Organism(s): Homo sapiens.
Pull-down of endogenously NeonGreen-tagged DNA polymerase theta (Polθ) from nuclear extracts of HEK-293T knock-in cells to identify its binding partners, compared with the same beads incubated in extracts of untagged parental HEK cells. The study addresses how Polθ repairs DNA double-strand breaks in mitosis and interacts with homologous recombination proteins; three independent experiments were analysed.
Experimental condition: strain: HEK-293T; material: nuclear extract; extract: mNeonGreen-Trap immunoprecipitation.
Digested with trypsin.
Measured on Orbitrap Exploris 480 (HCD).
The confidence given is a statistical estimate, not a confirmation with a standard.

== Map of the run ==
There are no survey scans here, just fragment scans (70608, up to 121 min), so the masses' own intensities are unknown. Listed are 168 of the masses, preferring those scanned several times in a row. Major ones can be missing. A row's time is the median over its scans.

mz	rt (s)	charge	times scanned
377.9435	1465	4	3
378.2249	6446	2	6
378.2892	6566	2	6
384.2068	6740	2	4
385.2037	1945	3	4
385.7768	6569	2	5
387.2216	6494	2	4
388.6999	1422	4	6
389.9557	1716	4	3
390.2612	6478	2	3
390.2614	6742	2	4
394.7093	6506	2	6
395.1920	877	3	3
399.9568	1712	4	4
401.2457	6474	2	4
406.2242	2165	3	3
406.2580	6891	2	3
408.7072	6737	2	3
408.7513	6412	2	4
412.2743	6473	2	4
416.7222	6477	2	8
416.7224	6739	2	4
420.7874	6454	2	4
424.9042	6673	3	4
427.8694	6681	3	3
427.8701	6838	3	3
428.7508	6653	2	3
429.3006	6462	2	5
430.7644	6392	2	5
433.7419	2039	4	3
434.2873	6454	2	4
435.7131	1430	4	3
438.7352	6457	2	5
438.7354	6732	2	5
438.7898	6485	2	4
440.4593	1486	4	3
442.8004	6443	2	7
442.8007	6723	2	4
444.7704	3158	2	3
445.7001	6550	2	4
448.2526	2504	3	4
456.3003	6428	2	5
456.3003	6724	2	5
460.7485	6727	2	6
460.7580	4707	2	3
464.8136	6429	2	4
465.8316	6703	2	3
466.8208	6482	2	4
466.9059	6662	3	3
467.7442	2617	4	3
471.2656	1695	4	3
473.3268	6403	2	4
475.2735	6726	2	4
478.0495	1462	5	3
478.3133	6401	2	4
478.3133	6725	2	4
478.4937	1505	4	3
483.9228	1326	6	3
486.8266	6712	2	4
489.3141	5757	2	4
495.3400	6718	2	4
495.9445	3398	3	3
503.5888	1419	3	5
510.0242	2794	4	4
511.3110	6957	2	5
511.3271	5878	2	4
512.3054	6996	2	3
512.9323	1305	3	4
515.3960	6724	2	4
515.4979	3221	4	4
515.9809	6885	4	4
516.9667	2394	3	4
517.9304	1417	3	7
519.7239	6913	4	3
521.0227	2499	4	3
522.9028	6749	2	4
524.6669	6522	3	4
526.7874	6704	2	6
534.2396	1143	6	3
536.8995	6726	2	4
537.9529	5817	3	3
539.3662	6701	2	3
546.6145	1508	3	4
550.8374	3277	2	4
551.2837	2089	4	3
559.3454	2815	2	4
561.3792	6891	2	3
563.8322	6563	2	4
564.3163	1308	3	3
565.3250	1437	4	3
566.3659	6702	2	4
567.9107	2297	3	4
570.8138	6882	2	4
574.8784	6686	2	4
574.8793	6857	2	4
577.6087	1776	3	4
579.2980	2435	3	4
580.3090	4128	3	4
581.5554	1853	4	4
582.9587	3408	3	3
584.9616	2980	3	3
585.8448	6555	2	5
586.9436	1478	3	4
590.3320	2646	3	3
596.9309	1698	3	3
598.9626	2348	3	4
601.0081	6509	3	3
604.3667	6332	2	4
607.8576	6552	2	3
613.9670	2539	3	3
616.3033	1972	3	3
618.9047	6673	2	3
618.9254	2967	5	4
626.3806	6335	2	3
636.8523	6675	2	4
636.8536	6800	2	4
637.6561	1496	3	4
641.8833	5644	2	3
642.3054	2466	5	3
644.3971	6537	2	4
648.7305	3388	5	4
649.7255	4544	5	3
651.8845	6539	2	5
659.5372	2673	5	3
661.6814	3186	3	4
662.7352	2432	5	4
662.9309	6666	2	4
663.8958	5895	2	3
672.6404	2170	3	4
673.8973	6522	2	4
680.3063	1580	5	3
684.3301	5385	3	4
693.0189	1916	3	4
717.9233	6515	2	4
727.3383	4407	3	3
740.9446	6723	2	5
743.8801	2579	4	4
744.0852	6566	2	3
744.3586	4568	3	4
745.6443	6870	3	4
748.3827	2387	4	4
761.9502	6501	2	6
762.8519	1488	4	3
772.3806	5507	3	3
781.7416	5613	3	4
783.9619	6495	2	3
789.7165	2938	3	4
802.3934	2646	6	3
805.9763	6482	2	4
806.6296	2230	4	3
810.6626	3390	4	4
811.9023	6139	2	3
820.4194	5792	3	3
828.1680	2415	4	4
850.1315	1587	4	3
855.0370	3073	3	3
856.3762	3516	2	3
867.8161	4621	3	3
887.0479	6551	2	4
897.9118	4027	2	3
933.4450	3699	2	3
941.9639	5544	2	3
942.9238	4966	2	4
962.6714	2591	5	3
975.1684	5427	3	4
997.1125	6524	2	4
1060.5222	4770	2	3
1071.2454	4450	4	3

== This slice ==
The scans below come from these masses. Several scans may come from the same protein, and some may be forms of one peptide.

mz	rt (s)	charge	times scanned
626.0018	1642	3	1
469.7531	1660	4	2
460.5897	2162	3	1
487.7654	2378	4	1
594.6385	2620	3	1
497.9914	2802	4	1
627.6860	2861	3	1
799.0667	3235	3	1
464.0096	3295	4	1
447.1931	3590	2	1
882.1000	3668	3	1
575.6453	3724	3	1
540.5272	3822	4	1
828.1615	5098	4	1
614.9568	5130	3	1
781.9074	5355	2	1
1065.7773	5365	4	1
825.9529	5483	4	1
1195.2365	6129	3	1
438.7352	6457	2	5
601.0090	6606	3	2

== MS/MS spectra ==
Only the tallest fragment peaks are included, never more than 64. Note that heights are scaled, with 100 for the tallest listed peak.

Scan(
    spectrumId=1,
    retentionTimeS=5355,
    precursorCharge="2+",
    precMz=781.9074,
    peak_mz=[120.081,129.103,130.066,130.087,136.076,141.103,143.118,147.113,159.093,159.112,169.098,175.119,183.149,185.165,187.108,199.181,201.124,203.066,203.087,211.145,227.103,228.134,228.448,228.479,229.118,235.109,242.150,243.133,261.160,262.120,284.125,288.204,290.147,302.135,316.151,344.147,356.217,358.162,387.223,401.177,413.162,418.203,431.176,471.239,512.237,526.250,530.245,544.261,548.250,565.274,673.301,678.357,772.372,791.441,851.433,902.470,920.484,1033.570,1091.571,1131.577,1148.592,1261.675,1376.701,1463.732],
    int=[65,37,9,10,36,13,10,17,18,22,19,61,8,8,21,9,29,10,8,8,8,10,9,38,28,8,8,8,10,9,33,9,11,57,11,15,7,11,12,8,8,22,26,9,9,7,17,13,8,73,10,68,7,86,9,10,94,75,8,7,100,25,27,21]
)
Explained peaks: y1 (175.12); y2 (290.15); y3 (418.20); y4 (565.27); y5 (678.36); y6 (791.44); y7 (920.48); y8 (1033.57); y9 (1148.59); y10 (1261.68); y11 (1376.70); y12 (1463.73); b2 (187.11); b3 (302.14); b5 (530.25); b7 (772.37); y3-NH3 (401.18); y4-NH3 (548.25); y6-H2O²⁺ (387.22); y7-H2O (902.47); y9-NH3 (1131.58); b2-H2O (169.10); b3-H2O (284.13); b5-H2O (512.24); a2 (159.11); internal DL-CO (201.12); internal SD (203.07); internal DL (229.12); internal LE (243.13); internal LF (261.16); internal SDL (316.15); internal DLD (344.15); internal LEL (356.22); internal DLE (358.16); internal SDLD (431.18); immonium F (120.08)
Interpretation: VSDLDLELLFQDR (confidence 99%)

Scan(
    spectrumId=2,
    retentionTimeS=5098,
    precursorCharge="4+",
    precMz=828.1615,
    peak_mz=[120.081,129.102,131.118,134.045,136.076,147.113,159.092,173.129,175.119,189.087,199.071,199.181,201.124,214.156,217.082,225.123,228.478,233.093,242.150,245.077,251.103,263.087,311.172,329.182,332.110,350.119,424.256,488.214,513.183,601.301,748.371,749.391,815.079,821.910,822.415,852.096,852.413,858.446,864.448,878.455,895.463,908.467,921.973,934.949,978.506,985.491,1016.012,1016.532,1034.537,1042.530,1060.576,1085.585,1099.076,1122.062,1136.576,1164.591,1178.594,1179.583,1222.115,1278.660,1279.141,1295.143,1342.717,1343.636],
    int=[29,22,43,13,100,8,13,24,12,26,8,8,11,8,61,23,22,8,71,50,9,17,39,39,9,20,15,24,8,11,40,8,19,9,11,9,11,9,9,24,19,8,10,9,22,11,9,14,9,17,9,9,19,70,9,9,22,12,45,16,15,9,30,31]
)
Explained peaks: y1 (134.05); y2 (263.09); y3 (350.12); y4 (513.18); b2 (242.15); b3 (329.18); b19²⁺ (1042.53); b20²⁺ (1099.08); b25³⁺ (895.46); b28³⁺ (1016.53); y2-H2O (245.08); y3-H2O (332.11); b2-NH3 (225.12); b3-H2O (311.17); b4-H2O (424.26); a2 (214.16); internal PFAGD (488.21); internal PFAGDI (601.30); immonium F (120.08); immonium Y (136.08)
Interpretation: IQSLPDLSRLPNVTGSHMHLPFAGDIYSED (confidence 90%)

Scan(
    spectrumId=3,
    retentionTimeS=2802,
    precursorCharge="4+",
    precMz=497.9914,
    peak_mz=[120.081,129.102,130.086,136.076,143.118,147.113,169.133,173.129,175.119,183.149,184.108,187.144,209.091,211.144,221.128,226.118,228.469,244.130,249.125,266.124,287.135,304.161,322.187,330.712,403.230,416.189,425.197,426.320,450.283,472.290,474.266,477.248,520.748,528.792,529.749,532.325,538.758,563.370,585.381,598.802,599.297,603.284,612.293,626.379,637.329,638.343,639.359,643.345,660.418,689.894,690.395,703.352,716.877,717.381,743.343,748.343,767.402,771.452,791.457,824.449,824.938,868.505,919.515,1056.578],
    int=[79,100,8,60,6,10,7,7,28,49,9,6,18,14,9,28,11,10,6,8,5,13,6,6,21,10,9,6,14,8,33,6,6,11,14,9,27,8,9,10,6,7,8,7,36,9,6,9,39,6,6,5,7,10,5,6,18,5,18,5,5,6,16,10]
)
Explained peaks: y1 (175.12); y2 (304.16); y3 (403.23); y4 (474.27); y5 (637.33); b7 (748.34); b8²⁺ (425.20); b10²⁺ (538.76); b11²⁺ (612.29); y2-NH3 (287.14); b8-H2O²⁺ (416.19); b10-H2O²⁺ (529.75); b11-H2O²⁺ (603.28); immonium F (120.08); immonium Y (136.08)
Interpretation: EGHTSVHTLNFEYAVER (confidence 99%)

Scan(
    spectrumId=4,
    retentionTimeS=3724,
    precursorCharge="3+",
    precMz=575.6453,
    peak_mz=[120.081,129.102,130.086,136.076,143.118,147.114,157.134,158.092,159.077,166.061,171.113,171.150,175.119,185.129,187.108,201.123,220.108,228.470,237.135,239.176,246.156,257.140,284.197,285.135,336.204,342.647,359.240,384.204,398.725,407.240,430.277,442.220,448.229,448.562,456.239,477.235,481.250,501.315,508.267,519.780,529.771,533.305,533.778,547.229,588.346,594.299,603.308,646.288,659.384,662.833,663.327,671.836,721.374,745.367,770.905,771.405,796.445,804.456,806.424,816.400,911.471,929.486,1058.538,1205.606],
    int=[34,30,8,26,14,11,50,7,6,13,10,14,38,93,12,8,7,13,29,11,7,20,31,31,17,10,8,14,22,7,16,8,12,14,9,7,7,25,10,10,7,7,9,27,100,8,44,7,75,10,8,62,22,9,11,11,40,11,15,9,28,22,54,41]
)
Explained peaks: y1 (175.12); y2 (246.16); y3 (359.24); y4 (430.28); y5 (501.32); y6 (588.35); y7 (659.38); y8 (796.45); y8²⁺ (398.73); y9 (911.47); y9²⁺ (456.24); y10 (1058.54); y10²⁺ (529.77); y11 (1205.61); y11²⁺ (603.31); y12²⁺ (671.84); y13²⁺ (721.37); y13³⁺ (481.25); y14²⁺ (770.91); y15²⁺ (806.42); b2 (185.13); b3 (284.20); b8 (929.49); b9²⁺ (533.78); y1-NH3 (158.09); y11-H2O²⁺ (594.30); y12-H2O²⁺ (662.83); y12-NH3²⁺ (663.33); a2 (157.13); internal AV-CO (143.12); internal AS (159.08); internal AV (171.11); internal VH (237.14); internal HF-CO (257.14); internal HF (285.14); internal VVH (336.20); internal VHF (384.20); internal AVVH (407.24); internal HFFD (547.23); immonium F (120.08); y14²⁺ iso1 (771.41)
Interpretation: LAVVHFFDHASAALAR (confidence 99%)

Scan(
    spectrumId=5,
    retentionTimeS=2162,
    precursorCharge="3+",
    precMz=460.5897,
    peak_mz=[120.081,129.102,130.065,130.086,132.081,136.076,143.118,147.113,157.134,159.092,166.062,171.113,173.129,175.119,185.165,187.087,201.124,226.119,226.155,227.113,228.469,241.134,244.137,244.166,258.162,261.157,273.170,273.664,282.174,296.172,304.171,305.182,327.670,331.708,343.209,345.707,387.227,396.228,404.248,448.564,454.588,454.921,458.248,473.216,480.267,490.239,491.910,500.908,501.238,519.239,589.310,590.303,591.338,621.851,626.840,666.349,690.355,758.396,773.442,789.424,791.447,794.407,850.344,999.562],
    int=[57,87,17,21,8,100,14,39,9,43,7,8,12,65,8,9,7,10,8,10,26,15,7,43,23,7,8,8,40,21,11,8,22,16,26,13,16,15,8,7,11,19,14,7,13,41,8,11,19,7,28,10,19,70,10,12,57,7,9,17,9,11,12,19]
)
Explained peaks: y1 (175.12); y3 (490.24); y4 (589.31); y5 (690.36); y6 (789.42); y8 (999.56); y10²⁺ (621.85); b5 (591.34); b5²⁺ (296.17); b6²⁺ (345.71); b7 (791.45); b7²⁺ (396.23); y3-NH3 (473.22); b7-H2O (773.44); b7-H2O²⁺ (387.23); p-H2O³⁺ (454.59); immonium W (159.09)
Interpretation: HSRPIVTVWER (confidence 99%)

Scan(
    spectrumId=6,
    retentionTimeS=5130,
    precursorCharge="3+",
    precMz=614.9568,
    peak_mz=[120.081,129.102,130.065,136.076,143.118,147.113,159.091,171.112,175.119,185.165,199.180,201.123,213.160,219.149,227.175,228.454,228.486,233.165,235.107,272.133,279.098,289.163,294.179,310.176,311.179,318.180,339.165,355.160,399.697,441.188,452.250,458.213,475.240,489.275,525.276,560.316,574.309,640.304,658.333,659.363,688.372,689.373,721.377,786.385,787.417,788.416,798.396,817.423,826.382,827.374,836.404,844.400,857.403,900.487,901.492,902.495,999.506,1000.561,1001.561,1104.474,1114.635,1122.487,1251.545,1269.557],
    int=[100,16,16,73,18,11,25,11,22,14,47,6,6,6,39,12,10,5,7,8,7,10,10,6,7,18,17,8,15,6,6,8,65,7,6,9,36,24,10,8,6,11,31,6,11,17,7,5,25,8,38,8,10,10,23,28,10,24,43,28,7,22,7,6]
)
Explained peaks: y1 (175.12); y2 (289.16); y3 (475.24); y4 (574.31); y5 (721.38); y6 (836.40); y13²⁺ (857.40); b7 (844.40); b9 (1122.49); b10 (1269.56); y2-NH3 (272.13); y3-NH3 (458.21); b5-H2O (525.28); b6-H2O (640.30); b7-H2O (826.38); b7-NH3 (827.37); b9-H2O (1104.47); b10-H2O (1251.55); internal SL (201.12); internal YD (279.10); immonium F (120.08); immonium Y (136.08); immonium W (159.09)
Interpretation: EGSLRDWYDFVWNR (confidence 99%)

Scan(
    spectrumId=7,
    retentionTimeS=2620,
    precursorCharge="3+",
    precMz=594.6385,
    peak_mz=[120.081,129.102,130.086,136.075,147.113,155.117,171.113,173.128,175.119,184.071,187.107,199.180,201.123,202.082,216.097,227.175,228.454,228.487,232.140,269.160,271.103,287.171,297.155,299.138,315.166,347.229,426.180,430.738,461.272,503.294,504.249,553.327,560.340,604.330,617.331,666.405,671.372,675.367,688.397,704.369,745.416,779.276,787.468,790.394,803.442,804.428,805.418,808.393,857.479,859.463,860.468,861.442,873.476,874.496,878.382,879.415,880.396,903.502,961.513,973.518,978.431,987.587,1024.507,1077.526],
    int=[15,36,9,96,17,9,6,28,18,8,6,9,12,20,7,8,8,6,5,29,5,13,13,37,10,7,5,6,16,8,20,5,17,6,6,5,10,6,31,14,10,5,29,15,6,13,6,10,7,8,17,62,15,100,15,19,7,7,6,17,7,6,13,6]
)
Explained peaks: y1 (147.11); y5 (604.33); y6 (675.37); y7 (790.39); b2 (171.11); b9 (808.39); y1-H2O (129.10); y1-NH3 (130.09)
Interpretation: VAHGALSDGAIDAVETQK (confidence 90%)
Further peaks fit a co-eluting peptide: GGSISVQVNSIK (2+, m/z 594.83): b3 (202.08); b4 (315.17); y3 (347.23); y4 (461.27); y5 (560.34); y6 (688.40); y7 (787.47); y8 (874.50); y9 (987.59)

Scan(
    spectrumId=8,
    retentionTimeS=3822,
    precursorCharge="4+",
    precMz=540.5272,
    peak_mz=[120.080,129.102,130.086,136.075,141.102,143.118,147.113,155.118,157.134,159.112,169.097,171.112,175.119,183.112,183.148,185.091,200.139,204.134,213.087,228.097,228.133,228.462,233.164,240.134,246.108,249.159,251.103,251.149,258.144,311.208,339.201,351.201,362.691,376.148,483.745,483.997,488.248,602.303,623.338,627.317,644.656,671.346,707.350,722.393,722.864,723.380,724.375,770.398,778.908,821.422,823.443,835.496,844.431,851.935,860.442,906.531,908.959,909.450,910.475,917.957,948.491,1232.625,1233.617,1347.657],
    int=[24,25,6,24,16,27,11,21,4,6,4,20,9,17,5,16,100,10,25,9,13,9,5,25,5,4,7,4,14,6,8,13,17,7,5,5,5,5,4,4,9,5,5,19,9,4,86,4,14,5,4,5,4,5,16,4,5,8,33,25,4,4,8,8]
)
Explained peaks: y1 (147.11); y2 (204.13); y3 (351.20); y5 (602.30); y7 (844.43); y13²⁺ (778.91); y14²⁺ (860.44); y15²⁺ (917.96); y16³⁺ (644.66); y16⁴⁺ (483.75); b2 (228.13); y1-H2O (129.10); y1-NH3 (130.09); y14-NH3²⁺ (851.94); y15-NH3²⁺ (909.45); b13-H2O²⁺ (770.40); a2 (200.14); internal PDY (376.15); immonium F (120.08); immonium Y (136.08); y16⁴⁺ iso1 (484.00)
Interpretation: NIPDYLNDRTILENHFGK (confidence 99%)
Further peaks fit a co-eluting peptide: AVSVPASFFR (2+, m/z 540.80): b2 (171.11); y1 (175.12); b3 (258.14); y6 (724.38); y7 (823.44); y8 (910.48)

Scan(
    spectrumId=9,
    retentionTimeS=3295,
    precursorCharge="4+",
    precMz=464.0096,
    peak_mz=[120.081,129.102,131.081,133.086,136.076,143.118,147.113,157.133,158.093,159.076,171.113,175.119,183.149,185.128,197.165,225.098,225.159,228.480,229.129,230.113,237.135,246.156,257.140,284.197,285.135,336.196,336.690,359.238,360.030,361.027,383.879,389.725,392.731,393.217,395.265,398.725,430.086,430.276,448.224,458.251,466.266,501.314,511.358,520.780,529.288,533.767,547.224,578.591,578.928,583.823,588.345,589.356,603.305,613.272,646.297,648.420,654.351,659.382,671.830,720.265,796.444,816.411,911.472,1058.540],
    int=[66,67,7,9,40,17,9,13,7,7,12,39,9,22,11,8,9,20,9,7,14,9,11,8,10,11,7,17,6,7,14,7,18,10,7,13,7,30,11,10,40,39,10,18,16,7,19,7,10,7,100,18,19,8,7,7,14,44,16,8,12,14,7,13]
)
Against scan 4, this peptide measures about 128.10 Da heavier. The peaks in common include scan 4's y6, y7, y8, y8²⁺, y9, y10, y11²⁺ and y12²⁺.
Explained peaks: y1 (175.12); y2 (246.16); y3 (359.24); y4 (430.28); y5 (501.31); y6 (588.35); y7 (659.38); y8 (796.44); y8²⁺ (398.73); y9 (911.47); y10 (1058.54); y11²⁺ (603.31); y12²⁺ (671.83); y12³⁺ (448.22); b5 (511.36); b6 (648.42); b9²⁺ (529.29); y1-NH3 (158.09); y2-NH3 (229.13); y8-H2O²⁺ (389.73); b2-NH3 (225.16); b4-NH3 (395.27); b9-NH3²⁺ (520.78); internal AS-CO (131.08); internal AV-CO (143.12); internal LA-CO (157.13); internal AS (159.08); internal AV (171.11); internal LA (185.13); internal ASA (230.11); internal VH (237.14); internal HF-CO (257.14); internal LAV (284.20); internal HF (285.14); immonium F (120.08)
Interpretation: KLAVVHFFDHASAALAR (confidence 99%)

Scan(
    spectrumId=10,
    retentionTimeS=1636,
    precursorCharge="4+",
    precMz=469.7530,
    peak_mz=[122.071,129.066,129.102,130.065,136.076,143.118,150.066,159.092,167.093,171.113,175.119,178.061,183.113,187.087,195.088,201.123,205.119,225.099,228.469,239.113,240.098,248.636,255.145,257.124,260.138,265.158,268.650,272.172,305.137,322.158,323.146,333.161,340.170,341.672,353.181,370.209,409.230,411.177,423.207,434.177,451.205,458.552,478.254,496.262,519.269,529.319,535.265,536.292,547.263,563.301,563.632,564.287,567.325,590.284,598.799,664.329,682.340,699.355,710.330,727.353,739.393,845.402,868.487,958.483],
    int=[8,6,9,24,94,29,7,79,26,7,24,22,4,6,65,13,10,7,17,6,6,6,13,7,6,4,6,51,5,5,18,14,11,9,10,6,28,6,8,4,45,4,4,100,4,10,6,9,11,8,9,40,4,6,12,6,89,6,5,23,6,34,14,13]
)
Explained peaks: y1 (175.12); y4²⁺ (265.16); y7 (868.49); y9²⁺ (567.33); y12²⁺ (739.39); b2 (171.11); a2 (143.12)
Interpretation: AVEVTQDHKPELPKER (confidence 90%)

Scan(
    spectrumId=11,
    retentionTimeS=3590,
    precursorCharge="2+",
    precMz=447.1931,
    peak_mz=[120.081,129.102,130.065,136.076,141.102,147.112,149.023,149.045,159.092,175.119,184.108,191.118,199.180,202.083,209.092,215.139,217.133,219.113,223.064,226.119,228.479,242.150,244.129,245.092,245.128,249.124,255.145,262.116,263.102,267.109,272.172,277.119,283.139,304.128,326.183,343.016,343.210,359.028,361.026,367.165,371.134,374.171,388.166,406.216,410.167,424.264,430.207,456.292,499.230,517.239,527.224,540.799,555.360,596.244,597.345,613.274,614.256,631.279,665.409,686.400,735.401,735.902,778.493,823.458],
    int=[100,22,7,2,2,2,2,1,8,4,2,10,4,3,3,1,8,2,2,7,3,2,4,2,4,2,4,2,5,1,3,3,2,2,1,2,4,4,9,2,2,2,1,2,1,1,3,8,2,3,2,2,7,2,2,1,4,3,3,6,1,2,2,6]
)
Explained peaks: y1 (175.12); b2 (226.12); y2-NH3 (245.13); y5-CH4SO (517.24); b2-NH3 (209.09); b4-H2O (410.17)
Interpretation: QPSDM(ox)GSR (confidence 85%)
Further peaks fit a co-eluting peptide: FAPFEIKEHMVLAPR (4+, m/z 446.99): b2 (219.11); y2 (272.17); y3 (343.21); y4 (456.29); y5 (555.36); y6 (686.40); y7 (823.46)

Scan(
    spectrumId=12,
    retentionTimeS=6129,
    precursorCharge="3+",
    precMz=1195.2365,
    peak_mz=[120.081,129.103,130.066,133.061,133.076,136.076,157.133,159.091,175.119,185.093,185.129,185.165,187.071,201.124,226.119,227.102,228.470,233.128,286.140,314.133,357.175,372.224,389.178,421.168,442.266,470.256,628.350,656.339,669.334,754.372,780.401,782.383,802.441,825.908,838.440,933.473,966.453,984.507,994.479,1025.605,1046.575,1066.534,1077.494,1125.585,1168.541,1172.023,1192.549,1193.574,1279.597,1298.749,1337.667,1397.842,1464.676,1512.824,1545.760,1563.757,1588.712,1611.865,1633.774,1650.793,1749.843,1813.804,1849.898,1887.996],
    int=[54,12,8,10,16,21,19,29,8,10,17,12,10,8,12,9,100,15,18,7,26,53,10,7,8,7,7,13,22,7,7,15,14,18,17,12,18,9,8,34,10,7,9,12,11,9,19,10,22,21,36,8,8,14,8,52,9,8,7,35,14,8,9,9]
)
Explained peaks: y3 (372.22); y7 (838.44); y10 (1125.59); y12 (1337.67); y12²⁺ (669.33); y14 (1563.76); y14²⁺ (782.38); y15 (1650.79); y15²⁺ (825.91); y16 (1749.84); y26²⁺ (1464.68); b2 (185.13); b4 (357.18); b5 (470.26); b6 (656.34); b10 (1168.54); b14 (1588.71); y1-H2O (129.10); y14-H2O (1545.76); y15-NH3 (1633.77); a2 (157.13); a5 (442.27); internal SP (185.09); internal GE (187.07); internal PQ (226.12); internal PE (227.10); internal LGD (286.14); internal SPE (314.13); internal FSGE (421.17); immonium F (120.08); immonium Y (136.08); immonium W (159.09)
Interpretation: ALGDLWSYDFFSGEFVVSPEPDTSVHTLDPQK (confidence 90%)

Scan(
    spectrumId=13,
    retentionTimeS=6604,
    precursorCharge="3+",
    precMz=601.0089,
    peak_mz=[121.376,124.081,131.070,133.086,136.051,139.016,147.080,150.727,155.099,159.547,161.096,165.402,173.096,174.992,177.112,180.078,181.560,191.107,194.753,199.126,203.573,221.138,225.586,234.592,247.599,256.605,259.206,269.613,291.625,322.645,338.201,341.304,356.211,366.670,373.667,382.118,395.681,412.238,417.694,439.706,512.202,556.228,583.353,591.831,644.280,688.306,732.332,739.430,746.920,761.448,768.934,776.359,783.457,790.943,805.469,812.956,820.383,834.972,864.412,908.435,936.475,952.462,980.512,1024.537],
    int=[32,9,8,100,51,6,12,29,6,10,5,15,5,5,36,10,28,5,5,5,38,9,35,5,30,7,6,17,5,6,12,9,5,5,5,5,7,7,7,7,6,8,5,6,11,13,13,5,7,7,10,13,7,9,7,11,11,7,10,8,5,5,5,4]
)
Explained peaks: none
Interpretation: no confident match

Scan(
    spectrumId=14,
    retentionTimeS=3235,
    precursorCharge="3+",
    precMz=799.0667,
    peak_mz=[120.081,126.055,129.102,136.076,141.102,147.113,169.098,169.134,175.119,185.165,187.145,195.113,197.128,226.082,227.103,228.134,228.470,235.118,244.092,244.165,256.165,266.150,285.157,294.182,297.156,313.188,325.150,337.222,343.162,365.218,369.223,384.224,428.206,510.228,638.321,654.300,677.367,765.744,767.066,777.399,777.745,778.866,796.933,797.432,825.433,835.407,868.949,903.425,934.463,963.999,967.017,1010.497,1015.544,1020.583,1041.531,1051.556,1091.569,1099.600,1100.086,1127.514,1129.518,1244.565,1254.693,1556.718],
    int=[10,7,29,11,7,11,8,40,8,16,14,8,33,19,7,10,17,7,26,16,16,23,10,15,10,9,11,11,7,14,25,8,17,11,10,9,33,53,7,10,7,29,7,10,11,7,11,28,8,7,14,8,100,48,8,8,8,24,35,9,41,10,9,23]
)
Explained peaks: y1 (147.11); y8 (903.43); y10 (1129.52); y14 (1556.72); y14²⁺ (778.87); y15²⁺ (835.41); b2 (244.09); b3 (343.16); y1-H2O (129.10); b2-H2O (226.08); b3-H2O (325.15); b5-H2O (510.23); internal GVV (256.17); internal VQG (285.16); internal PSK (313.19); internal VQGV (384.22)
Interpretation: ENVQGVVIPSKDPEPLEENCAK (confidence 90%)

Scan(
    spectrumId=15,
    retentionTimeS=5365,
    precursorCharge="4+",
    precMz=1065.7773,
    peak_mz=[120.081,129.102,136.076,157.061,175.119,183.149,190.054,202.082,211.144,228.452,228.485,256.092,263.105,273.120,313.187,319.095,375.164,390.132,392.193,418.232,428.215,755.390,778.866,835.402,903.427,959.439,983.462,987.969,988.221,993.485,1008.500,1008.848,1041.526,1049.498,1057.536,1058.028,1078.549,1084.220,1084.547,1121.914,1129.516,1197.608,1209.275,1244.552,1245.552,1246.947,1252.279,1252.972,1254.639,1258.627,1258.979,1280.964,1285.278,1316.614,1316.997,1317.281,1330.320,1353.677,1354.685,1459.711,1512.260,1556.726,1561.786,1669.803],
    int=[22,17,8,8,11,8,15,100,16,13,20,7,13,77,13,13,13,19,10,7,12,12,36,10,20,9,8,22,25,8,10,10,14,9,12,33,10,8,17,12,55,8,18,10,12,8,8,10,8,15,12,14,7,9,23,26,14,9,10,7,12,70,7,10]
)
Compared with scan 14, this peptide measures about 1864.90 Da heavier. The peaks in common include that scan's y8, y10, y14, y14²⁺ and y15²⁺.
Explained peaks: y8 (903.43); y10 (1129.52); y11 (1244.55); y14 (1556.73); y14²⁺ (778.87); y15 (1669.80); y15²⁺ (835.40); y30³⁺ (1084.22); y31³⁺ (1121.91); y35³⁺ (1280.96); y37³⁺ (1353.68); b2 (202.08); b3 (273.12); y1-H2O (129.10); y27-NH3²⁺ (1459.71); b3-NH3 (256.09); internal IP-CO (183.15); internal IP (211.14); internal PSK (313.19); internal PSKD (428.22); immonium F (120.08); y30³⁺ iso1 (1084.55); y11 iso1 (1245.55)
Interpretation: SNAFSENFLEVSAEIARENVQGVVIPSKDPEPLEENCAK (confidence 90%)

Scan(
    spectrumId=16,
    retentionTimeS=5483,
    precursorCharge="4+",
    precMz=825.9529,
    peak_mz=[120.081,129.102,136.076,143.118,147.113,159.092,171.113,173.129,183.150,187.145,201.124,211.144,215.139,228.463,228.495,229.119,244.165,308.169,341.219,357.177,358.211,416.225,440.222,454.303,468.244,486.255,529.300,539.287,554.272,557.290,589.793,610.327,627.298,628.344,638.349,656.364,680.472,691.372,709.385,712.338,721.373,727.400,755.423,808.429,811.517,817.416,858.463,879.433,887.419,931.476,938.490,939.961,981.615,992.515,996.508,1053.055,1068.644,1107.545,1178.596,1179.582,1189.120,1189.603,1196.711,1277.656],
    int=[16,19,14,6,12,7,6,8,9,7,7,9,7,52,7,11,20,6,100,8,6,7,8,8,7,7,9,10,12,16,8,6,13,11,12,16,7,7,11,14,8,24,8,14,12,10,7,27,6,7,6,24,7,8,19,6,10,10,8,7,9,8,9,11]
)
Explained peaks: y1 (147.11); y2 (244.17); y3 (341.22); y4 (454.30); y6 (680.47); y7 (811.52); y9 (981.62); y10 (1068.64); y12 (1196.71); b2 (171.11); b3 (308.17); b10 (879.43); b10²⁺ (440.22); b11 (992.52); b12 (1107.55); b12²⁺ (554.27); b13 (1178.60); b13²⁺ (589.79); b14 (1277.66); b19²⁺ (939.96); b20²⁺ (996.51); b21²⁺ (1053.06); b22³⁺ (721.37); b25²⁺ (1189.12); y1-H2O (129.10); a2 (143.12); internal LS-CO (173.13); internal LP-CO (183.15); internal LS (201.12); internal LP (211.14); internal ID (229.12); internal DGAI (357.18); internal TQK (358.21)
Interpretation: VAHGALSDGAIDAVETQKDLLGASGLMLLLPPK (confidence 99%)

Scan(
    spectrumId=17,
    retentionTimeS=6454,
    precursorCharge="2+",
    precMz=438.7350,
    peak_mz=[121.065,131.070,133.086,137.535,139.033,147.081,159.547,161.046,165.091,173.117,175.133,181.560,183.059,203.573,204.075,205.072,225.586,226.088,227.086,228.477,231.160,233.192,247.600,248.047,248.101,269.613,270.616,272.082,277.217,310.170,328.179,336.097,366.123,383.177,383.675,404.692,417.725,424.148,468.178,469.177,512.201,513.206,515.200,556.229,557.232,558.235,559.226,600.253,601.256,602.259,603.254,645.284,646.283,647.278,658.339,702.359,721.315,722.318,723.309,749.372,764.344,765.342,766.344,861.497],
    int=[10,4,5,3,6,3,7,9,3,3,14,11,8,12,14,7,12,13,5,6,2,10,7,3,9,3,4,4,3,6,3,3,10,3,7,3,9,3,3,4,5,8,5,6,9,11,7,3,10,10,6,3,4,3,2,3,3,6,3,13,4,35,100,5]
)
Explained peaks: none
Interpretation: none found

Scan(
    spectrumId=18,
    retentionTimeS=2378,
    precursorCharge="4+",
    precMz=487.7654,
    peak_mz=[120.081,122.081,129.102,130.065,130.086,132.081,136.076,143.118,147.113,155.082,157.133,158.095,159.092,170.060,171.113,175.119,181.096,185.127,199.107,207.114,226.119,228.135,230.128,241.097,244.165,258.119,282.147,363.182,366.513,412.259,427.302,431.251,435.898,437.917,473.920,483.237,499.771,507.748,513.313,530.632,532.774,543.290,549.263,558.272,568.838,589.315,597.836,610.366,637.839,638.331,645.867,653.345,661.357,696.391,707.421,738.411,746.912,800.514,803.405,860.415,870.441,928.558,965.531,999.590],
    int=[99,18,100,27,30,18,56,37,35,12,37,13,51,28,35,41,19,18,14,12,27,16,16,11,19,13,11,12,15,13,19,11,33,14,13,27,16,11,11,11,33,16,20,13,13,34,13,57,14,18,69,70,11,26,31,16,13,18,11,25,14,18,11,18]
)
Explained peaks: y1 (147.11); y7 (800.51); y8 (928.56); y9 (999.59); y10²⁺ (568.84); y12²⁺ (645.87); y13²⁺ (696.39); y14²⁺ (746.91); y15³⁺ (530.63); b2 (258.12); y1-H2O (129.10); y1-NH3 (130.09); y14-NH3²⁺ (738.41); a2 (230.13); immonium W (159.09)
Interpretation: WATPTTPGHAQSLSRPLK (confidence 99%)

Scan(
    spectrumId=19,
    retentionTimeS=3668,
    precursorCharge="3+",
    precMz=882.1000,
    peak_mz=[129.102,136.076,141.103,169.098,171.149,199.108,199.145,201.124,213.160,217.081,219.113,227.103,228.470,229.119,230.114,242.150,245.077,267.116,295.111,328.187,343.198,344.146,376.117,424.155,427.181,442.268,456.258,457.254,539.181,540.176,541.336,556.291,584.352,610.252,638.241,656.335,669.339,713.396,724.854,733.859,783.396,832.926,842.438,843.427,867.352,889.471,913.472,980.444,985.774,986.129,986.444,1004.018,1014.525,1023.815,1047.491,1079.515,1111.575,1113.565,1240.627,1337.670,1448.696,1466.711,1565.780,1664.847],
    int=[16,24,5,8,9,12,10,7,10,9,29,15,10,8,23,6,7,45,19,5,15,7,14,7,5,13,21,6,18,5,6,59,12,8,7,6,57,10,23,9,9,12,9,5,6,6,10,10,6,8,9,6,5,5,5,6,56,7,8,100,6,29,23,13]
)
Explained peaks: y4 (456.26); y5 (584.35); y6 (713.40); y7 (842.44); y8 (913.47); y9 (1014.53); y10 (1111.58); y10²⁺ (556.29); y11 (1240.63); y12 (1337.67); y12²⁺ (669.34); y13 (1466.71); y13²⁺ (733.86); y14 (1565.78); y14²⁺ (783.40); y15 (1664.85); y15²⁺ (832.93); y16²⁺ (889.47); y18²⁺ (1004.02); b2 (295.11); b3 (424.16); b4 (539.18); b5 (638.24); b7 (867.35); b8 (980.44); b9 (1079.52); y13-H2O (1448.70); y13-H2O²⁺ (724.85); a2 (267.12); a5 (610.25); internal VV-CO (171.15); internal PT (199.11); internal VV (199.15); internal VT (201.12); internal IV (213.16); internal ED-CO (217.08); internal EP (227.10); internal VE (229.12); internal TQ (230.11); internal QI (242.15); internal ED (245.08); internal VVE (328.19); internal TQI (343.20); internal EDV (344.15); internal MED (376.12); internal VTQI (442.27); immonium Y (136.08)
Interpretation: YMEDVTQIVVEPEPTAEEKPSPR (confidence 99%)

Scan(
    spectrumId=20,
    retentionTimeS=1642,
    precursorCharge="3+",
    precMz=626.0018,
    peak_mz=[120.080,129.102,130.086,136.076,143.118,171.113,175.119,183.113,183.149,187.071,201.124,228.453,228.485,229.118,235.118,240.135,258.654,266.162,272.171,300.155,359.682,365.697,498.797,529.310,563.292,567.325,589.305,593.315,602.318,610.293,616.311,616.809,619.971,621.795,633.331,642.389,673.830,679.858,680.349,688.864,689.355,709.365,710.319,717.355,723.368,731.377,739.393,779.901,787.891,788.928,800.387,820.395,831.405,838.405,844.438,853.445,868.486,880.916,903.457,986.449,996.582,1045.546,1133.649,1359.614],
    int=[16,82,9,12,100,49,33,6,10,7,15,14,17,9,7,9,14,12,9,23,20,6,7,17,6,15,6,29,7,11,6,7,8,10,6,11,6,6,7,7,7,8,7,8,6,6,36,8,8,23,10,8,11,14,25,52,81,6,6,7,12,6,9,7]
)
Same neutral mass as scan 10, at another charge and at about the same time. Shared peaks include that scan's b2, y1, y7, y9²⁺ and y12²⁺.
Explained peaks: y1 (175.12); y4 (529.31); y5 (642.39); y7 (868.49); y8 (996.58); y8²⁺ (498.80); y9 (1133.65); y9²⁺ (567.33); y11²⁺ (688.86); y12²⁺ (739.39); y13²⁺ (788.93); y14²⁺ (853.45); b2 (171.11); b3 (300.16); y11-H2O²⁺ (679.86); y11-NH3²⁺ (680.35); y14-H2O²⁺ (844.44); a2 (143.12); internal VT-H2O (183.11); internal VT (201.12); internal VE (229.12); internal HK (266.16)
Interpretation: AVEVTQDHKPELPKER (confidence 99%)

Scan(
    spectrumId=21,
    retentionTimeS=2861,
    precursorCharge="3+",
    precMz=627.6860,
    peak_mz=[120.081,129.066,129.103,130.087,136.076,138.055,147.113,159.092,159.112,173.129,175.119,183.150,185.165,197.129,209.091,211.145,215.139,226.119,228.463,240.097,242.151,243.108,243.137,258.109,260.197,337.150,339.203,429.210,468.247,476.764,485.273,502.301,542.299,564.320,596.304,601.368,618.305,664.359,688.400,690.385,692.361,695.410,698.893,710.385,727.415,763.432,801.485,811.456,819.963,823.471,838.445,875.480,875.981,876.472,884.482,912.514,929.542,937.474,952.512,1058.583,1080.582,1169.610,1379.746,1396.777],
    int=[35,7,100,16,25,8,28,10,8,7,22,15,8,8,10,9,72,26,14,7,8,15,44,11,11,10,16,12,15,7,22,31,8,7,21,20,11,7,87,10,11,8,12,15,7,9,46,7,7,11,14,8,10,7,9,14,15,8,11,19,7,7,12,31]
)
Explained peaks: y1 (147.11); y2 (260.20); y4 (502.30); y5 (601.37); y6 (688.40); y7 (801.49); y8 (929.54); y9 (1058.58); y12 (1396.78); y12²⁺ (698.89); y14²⁺ (819.96); y15²⁺ (884.48); b2 (243.14); b4 (485.27); b6 (695.41); b7 (823.47); b8 (952.51); b8²⁺ (476.76); b9 (1080.58); b12 (1379.75); b12²⁺ (690.39); y1-H2O (129.10); y1-NH3 (130.09); y8-NH3 (912.51); y10-NH3 (1169.61); y14-NH3²⁺ (811.46); y15-H2O²⁺ (875.48); y15-NH3²⁺ (875.98); b4-NH3 (468.25); b5-H2O (564.32); b6-H2O²⁺ (339.20); a2 (215.14); internal PL-CO (183.15); internal PL (211.15); internal QE-H2O (240.10); internal LQ (242.15); internal NQ (243.11); internal QE (258.11); internal SVNQ (429.21); internal PLQEQ (596.30)
Interpretation: IENKPLQEQLSVNQIK (confidence 99%)

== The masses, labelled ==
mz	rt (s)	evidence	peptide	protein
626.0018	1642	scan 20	AVEVTQDHKPELPKER	PPM1D
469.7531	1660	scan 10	AVEVTQDHKPELPKER	PPM1D
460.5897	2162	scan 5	HSRPIVTVWER	RPRD1A
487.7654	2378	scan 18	WATPTTPGHAQSLSRPLK	SIPA1L3
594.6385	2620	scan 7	VAHGALSDGAIDAVETQK	MCM3AP
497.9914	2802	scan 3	EGHTSVHTLNFEYAVER	SPG7
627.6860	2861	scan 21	IENKPLQEQLSVNQIK	ZEB1
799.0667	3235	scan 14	ENVQGVVIPSKDPEPLEENCAK	PPM1D
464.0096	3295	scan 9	KLAVVHFFDHASAALAR	MCM3AP
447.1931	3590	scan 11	QPSDM(ox)GSR	SIPA1L3
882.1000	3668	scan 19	YMEDVTQIVVEPEPTAEEKPSPR	PPM1D
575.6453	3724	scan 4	LAVVHFFDHASAALAR	MCM3AP
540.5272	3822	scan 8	NIPDYLNDRTILENHFGK	MCM3AP
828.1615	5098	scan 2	IQSLPDLSRLPNVTGSHMHLPFAGDIYSED	RPRD1A
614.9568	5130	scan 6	EGSLRDWYDFVWNR	MCM3AP
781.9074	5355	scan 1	VSDLDLELLFQDR	TARBP1
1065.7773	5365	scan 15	SNAFSENFLEVSAEIARENVQGVVIPSKDPEPLEENCAK	PPM1D
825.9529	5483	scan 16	VAHGALSDGAIDAVETQKDLLGASGLMLLLPPK	MCM3AP
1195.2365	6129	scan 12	ALGDLWSYDFFSGEFVVSPEPDTSVHTLDPQK	PPM1D
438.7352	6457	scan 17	no label	-
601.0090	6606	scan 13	no label	-

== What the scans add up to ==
- Scans 2 and 5: 2 peptides of Regulation of nuclear pre-mRNA domain-containing protein 1A (RPRD1A, Q96P16). These scans cover residues 36-46 and 283-312 of its 312 residues.
- Scans 4, 6, 7, 8, 9 and 16: 6 peptides of Germinal-center associated nuclear protein (MCM3AP, O60318). These scans cover residues 441-458, 472-488, 713-726 and 1431-1463 of its 1980 residues.
- Scans 10, 12, 14, 15, 19 and 20: 5 peptides of Protein phosphatase 1D (PPM1D, O15297). These scans cover residues 20-42, 210-225, 274-305 and 442-480 of its 605 residues.
- Scans 11 and 18: 2 peptides of Signal-induced proliferation-associated 1-like protein 3 (SIPA1L3, O60292). These scans cover residues 1098-1115 and 1401-1408 of its 1781 residues.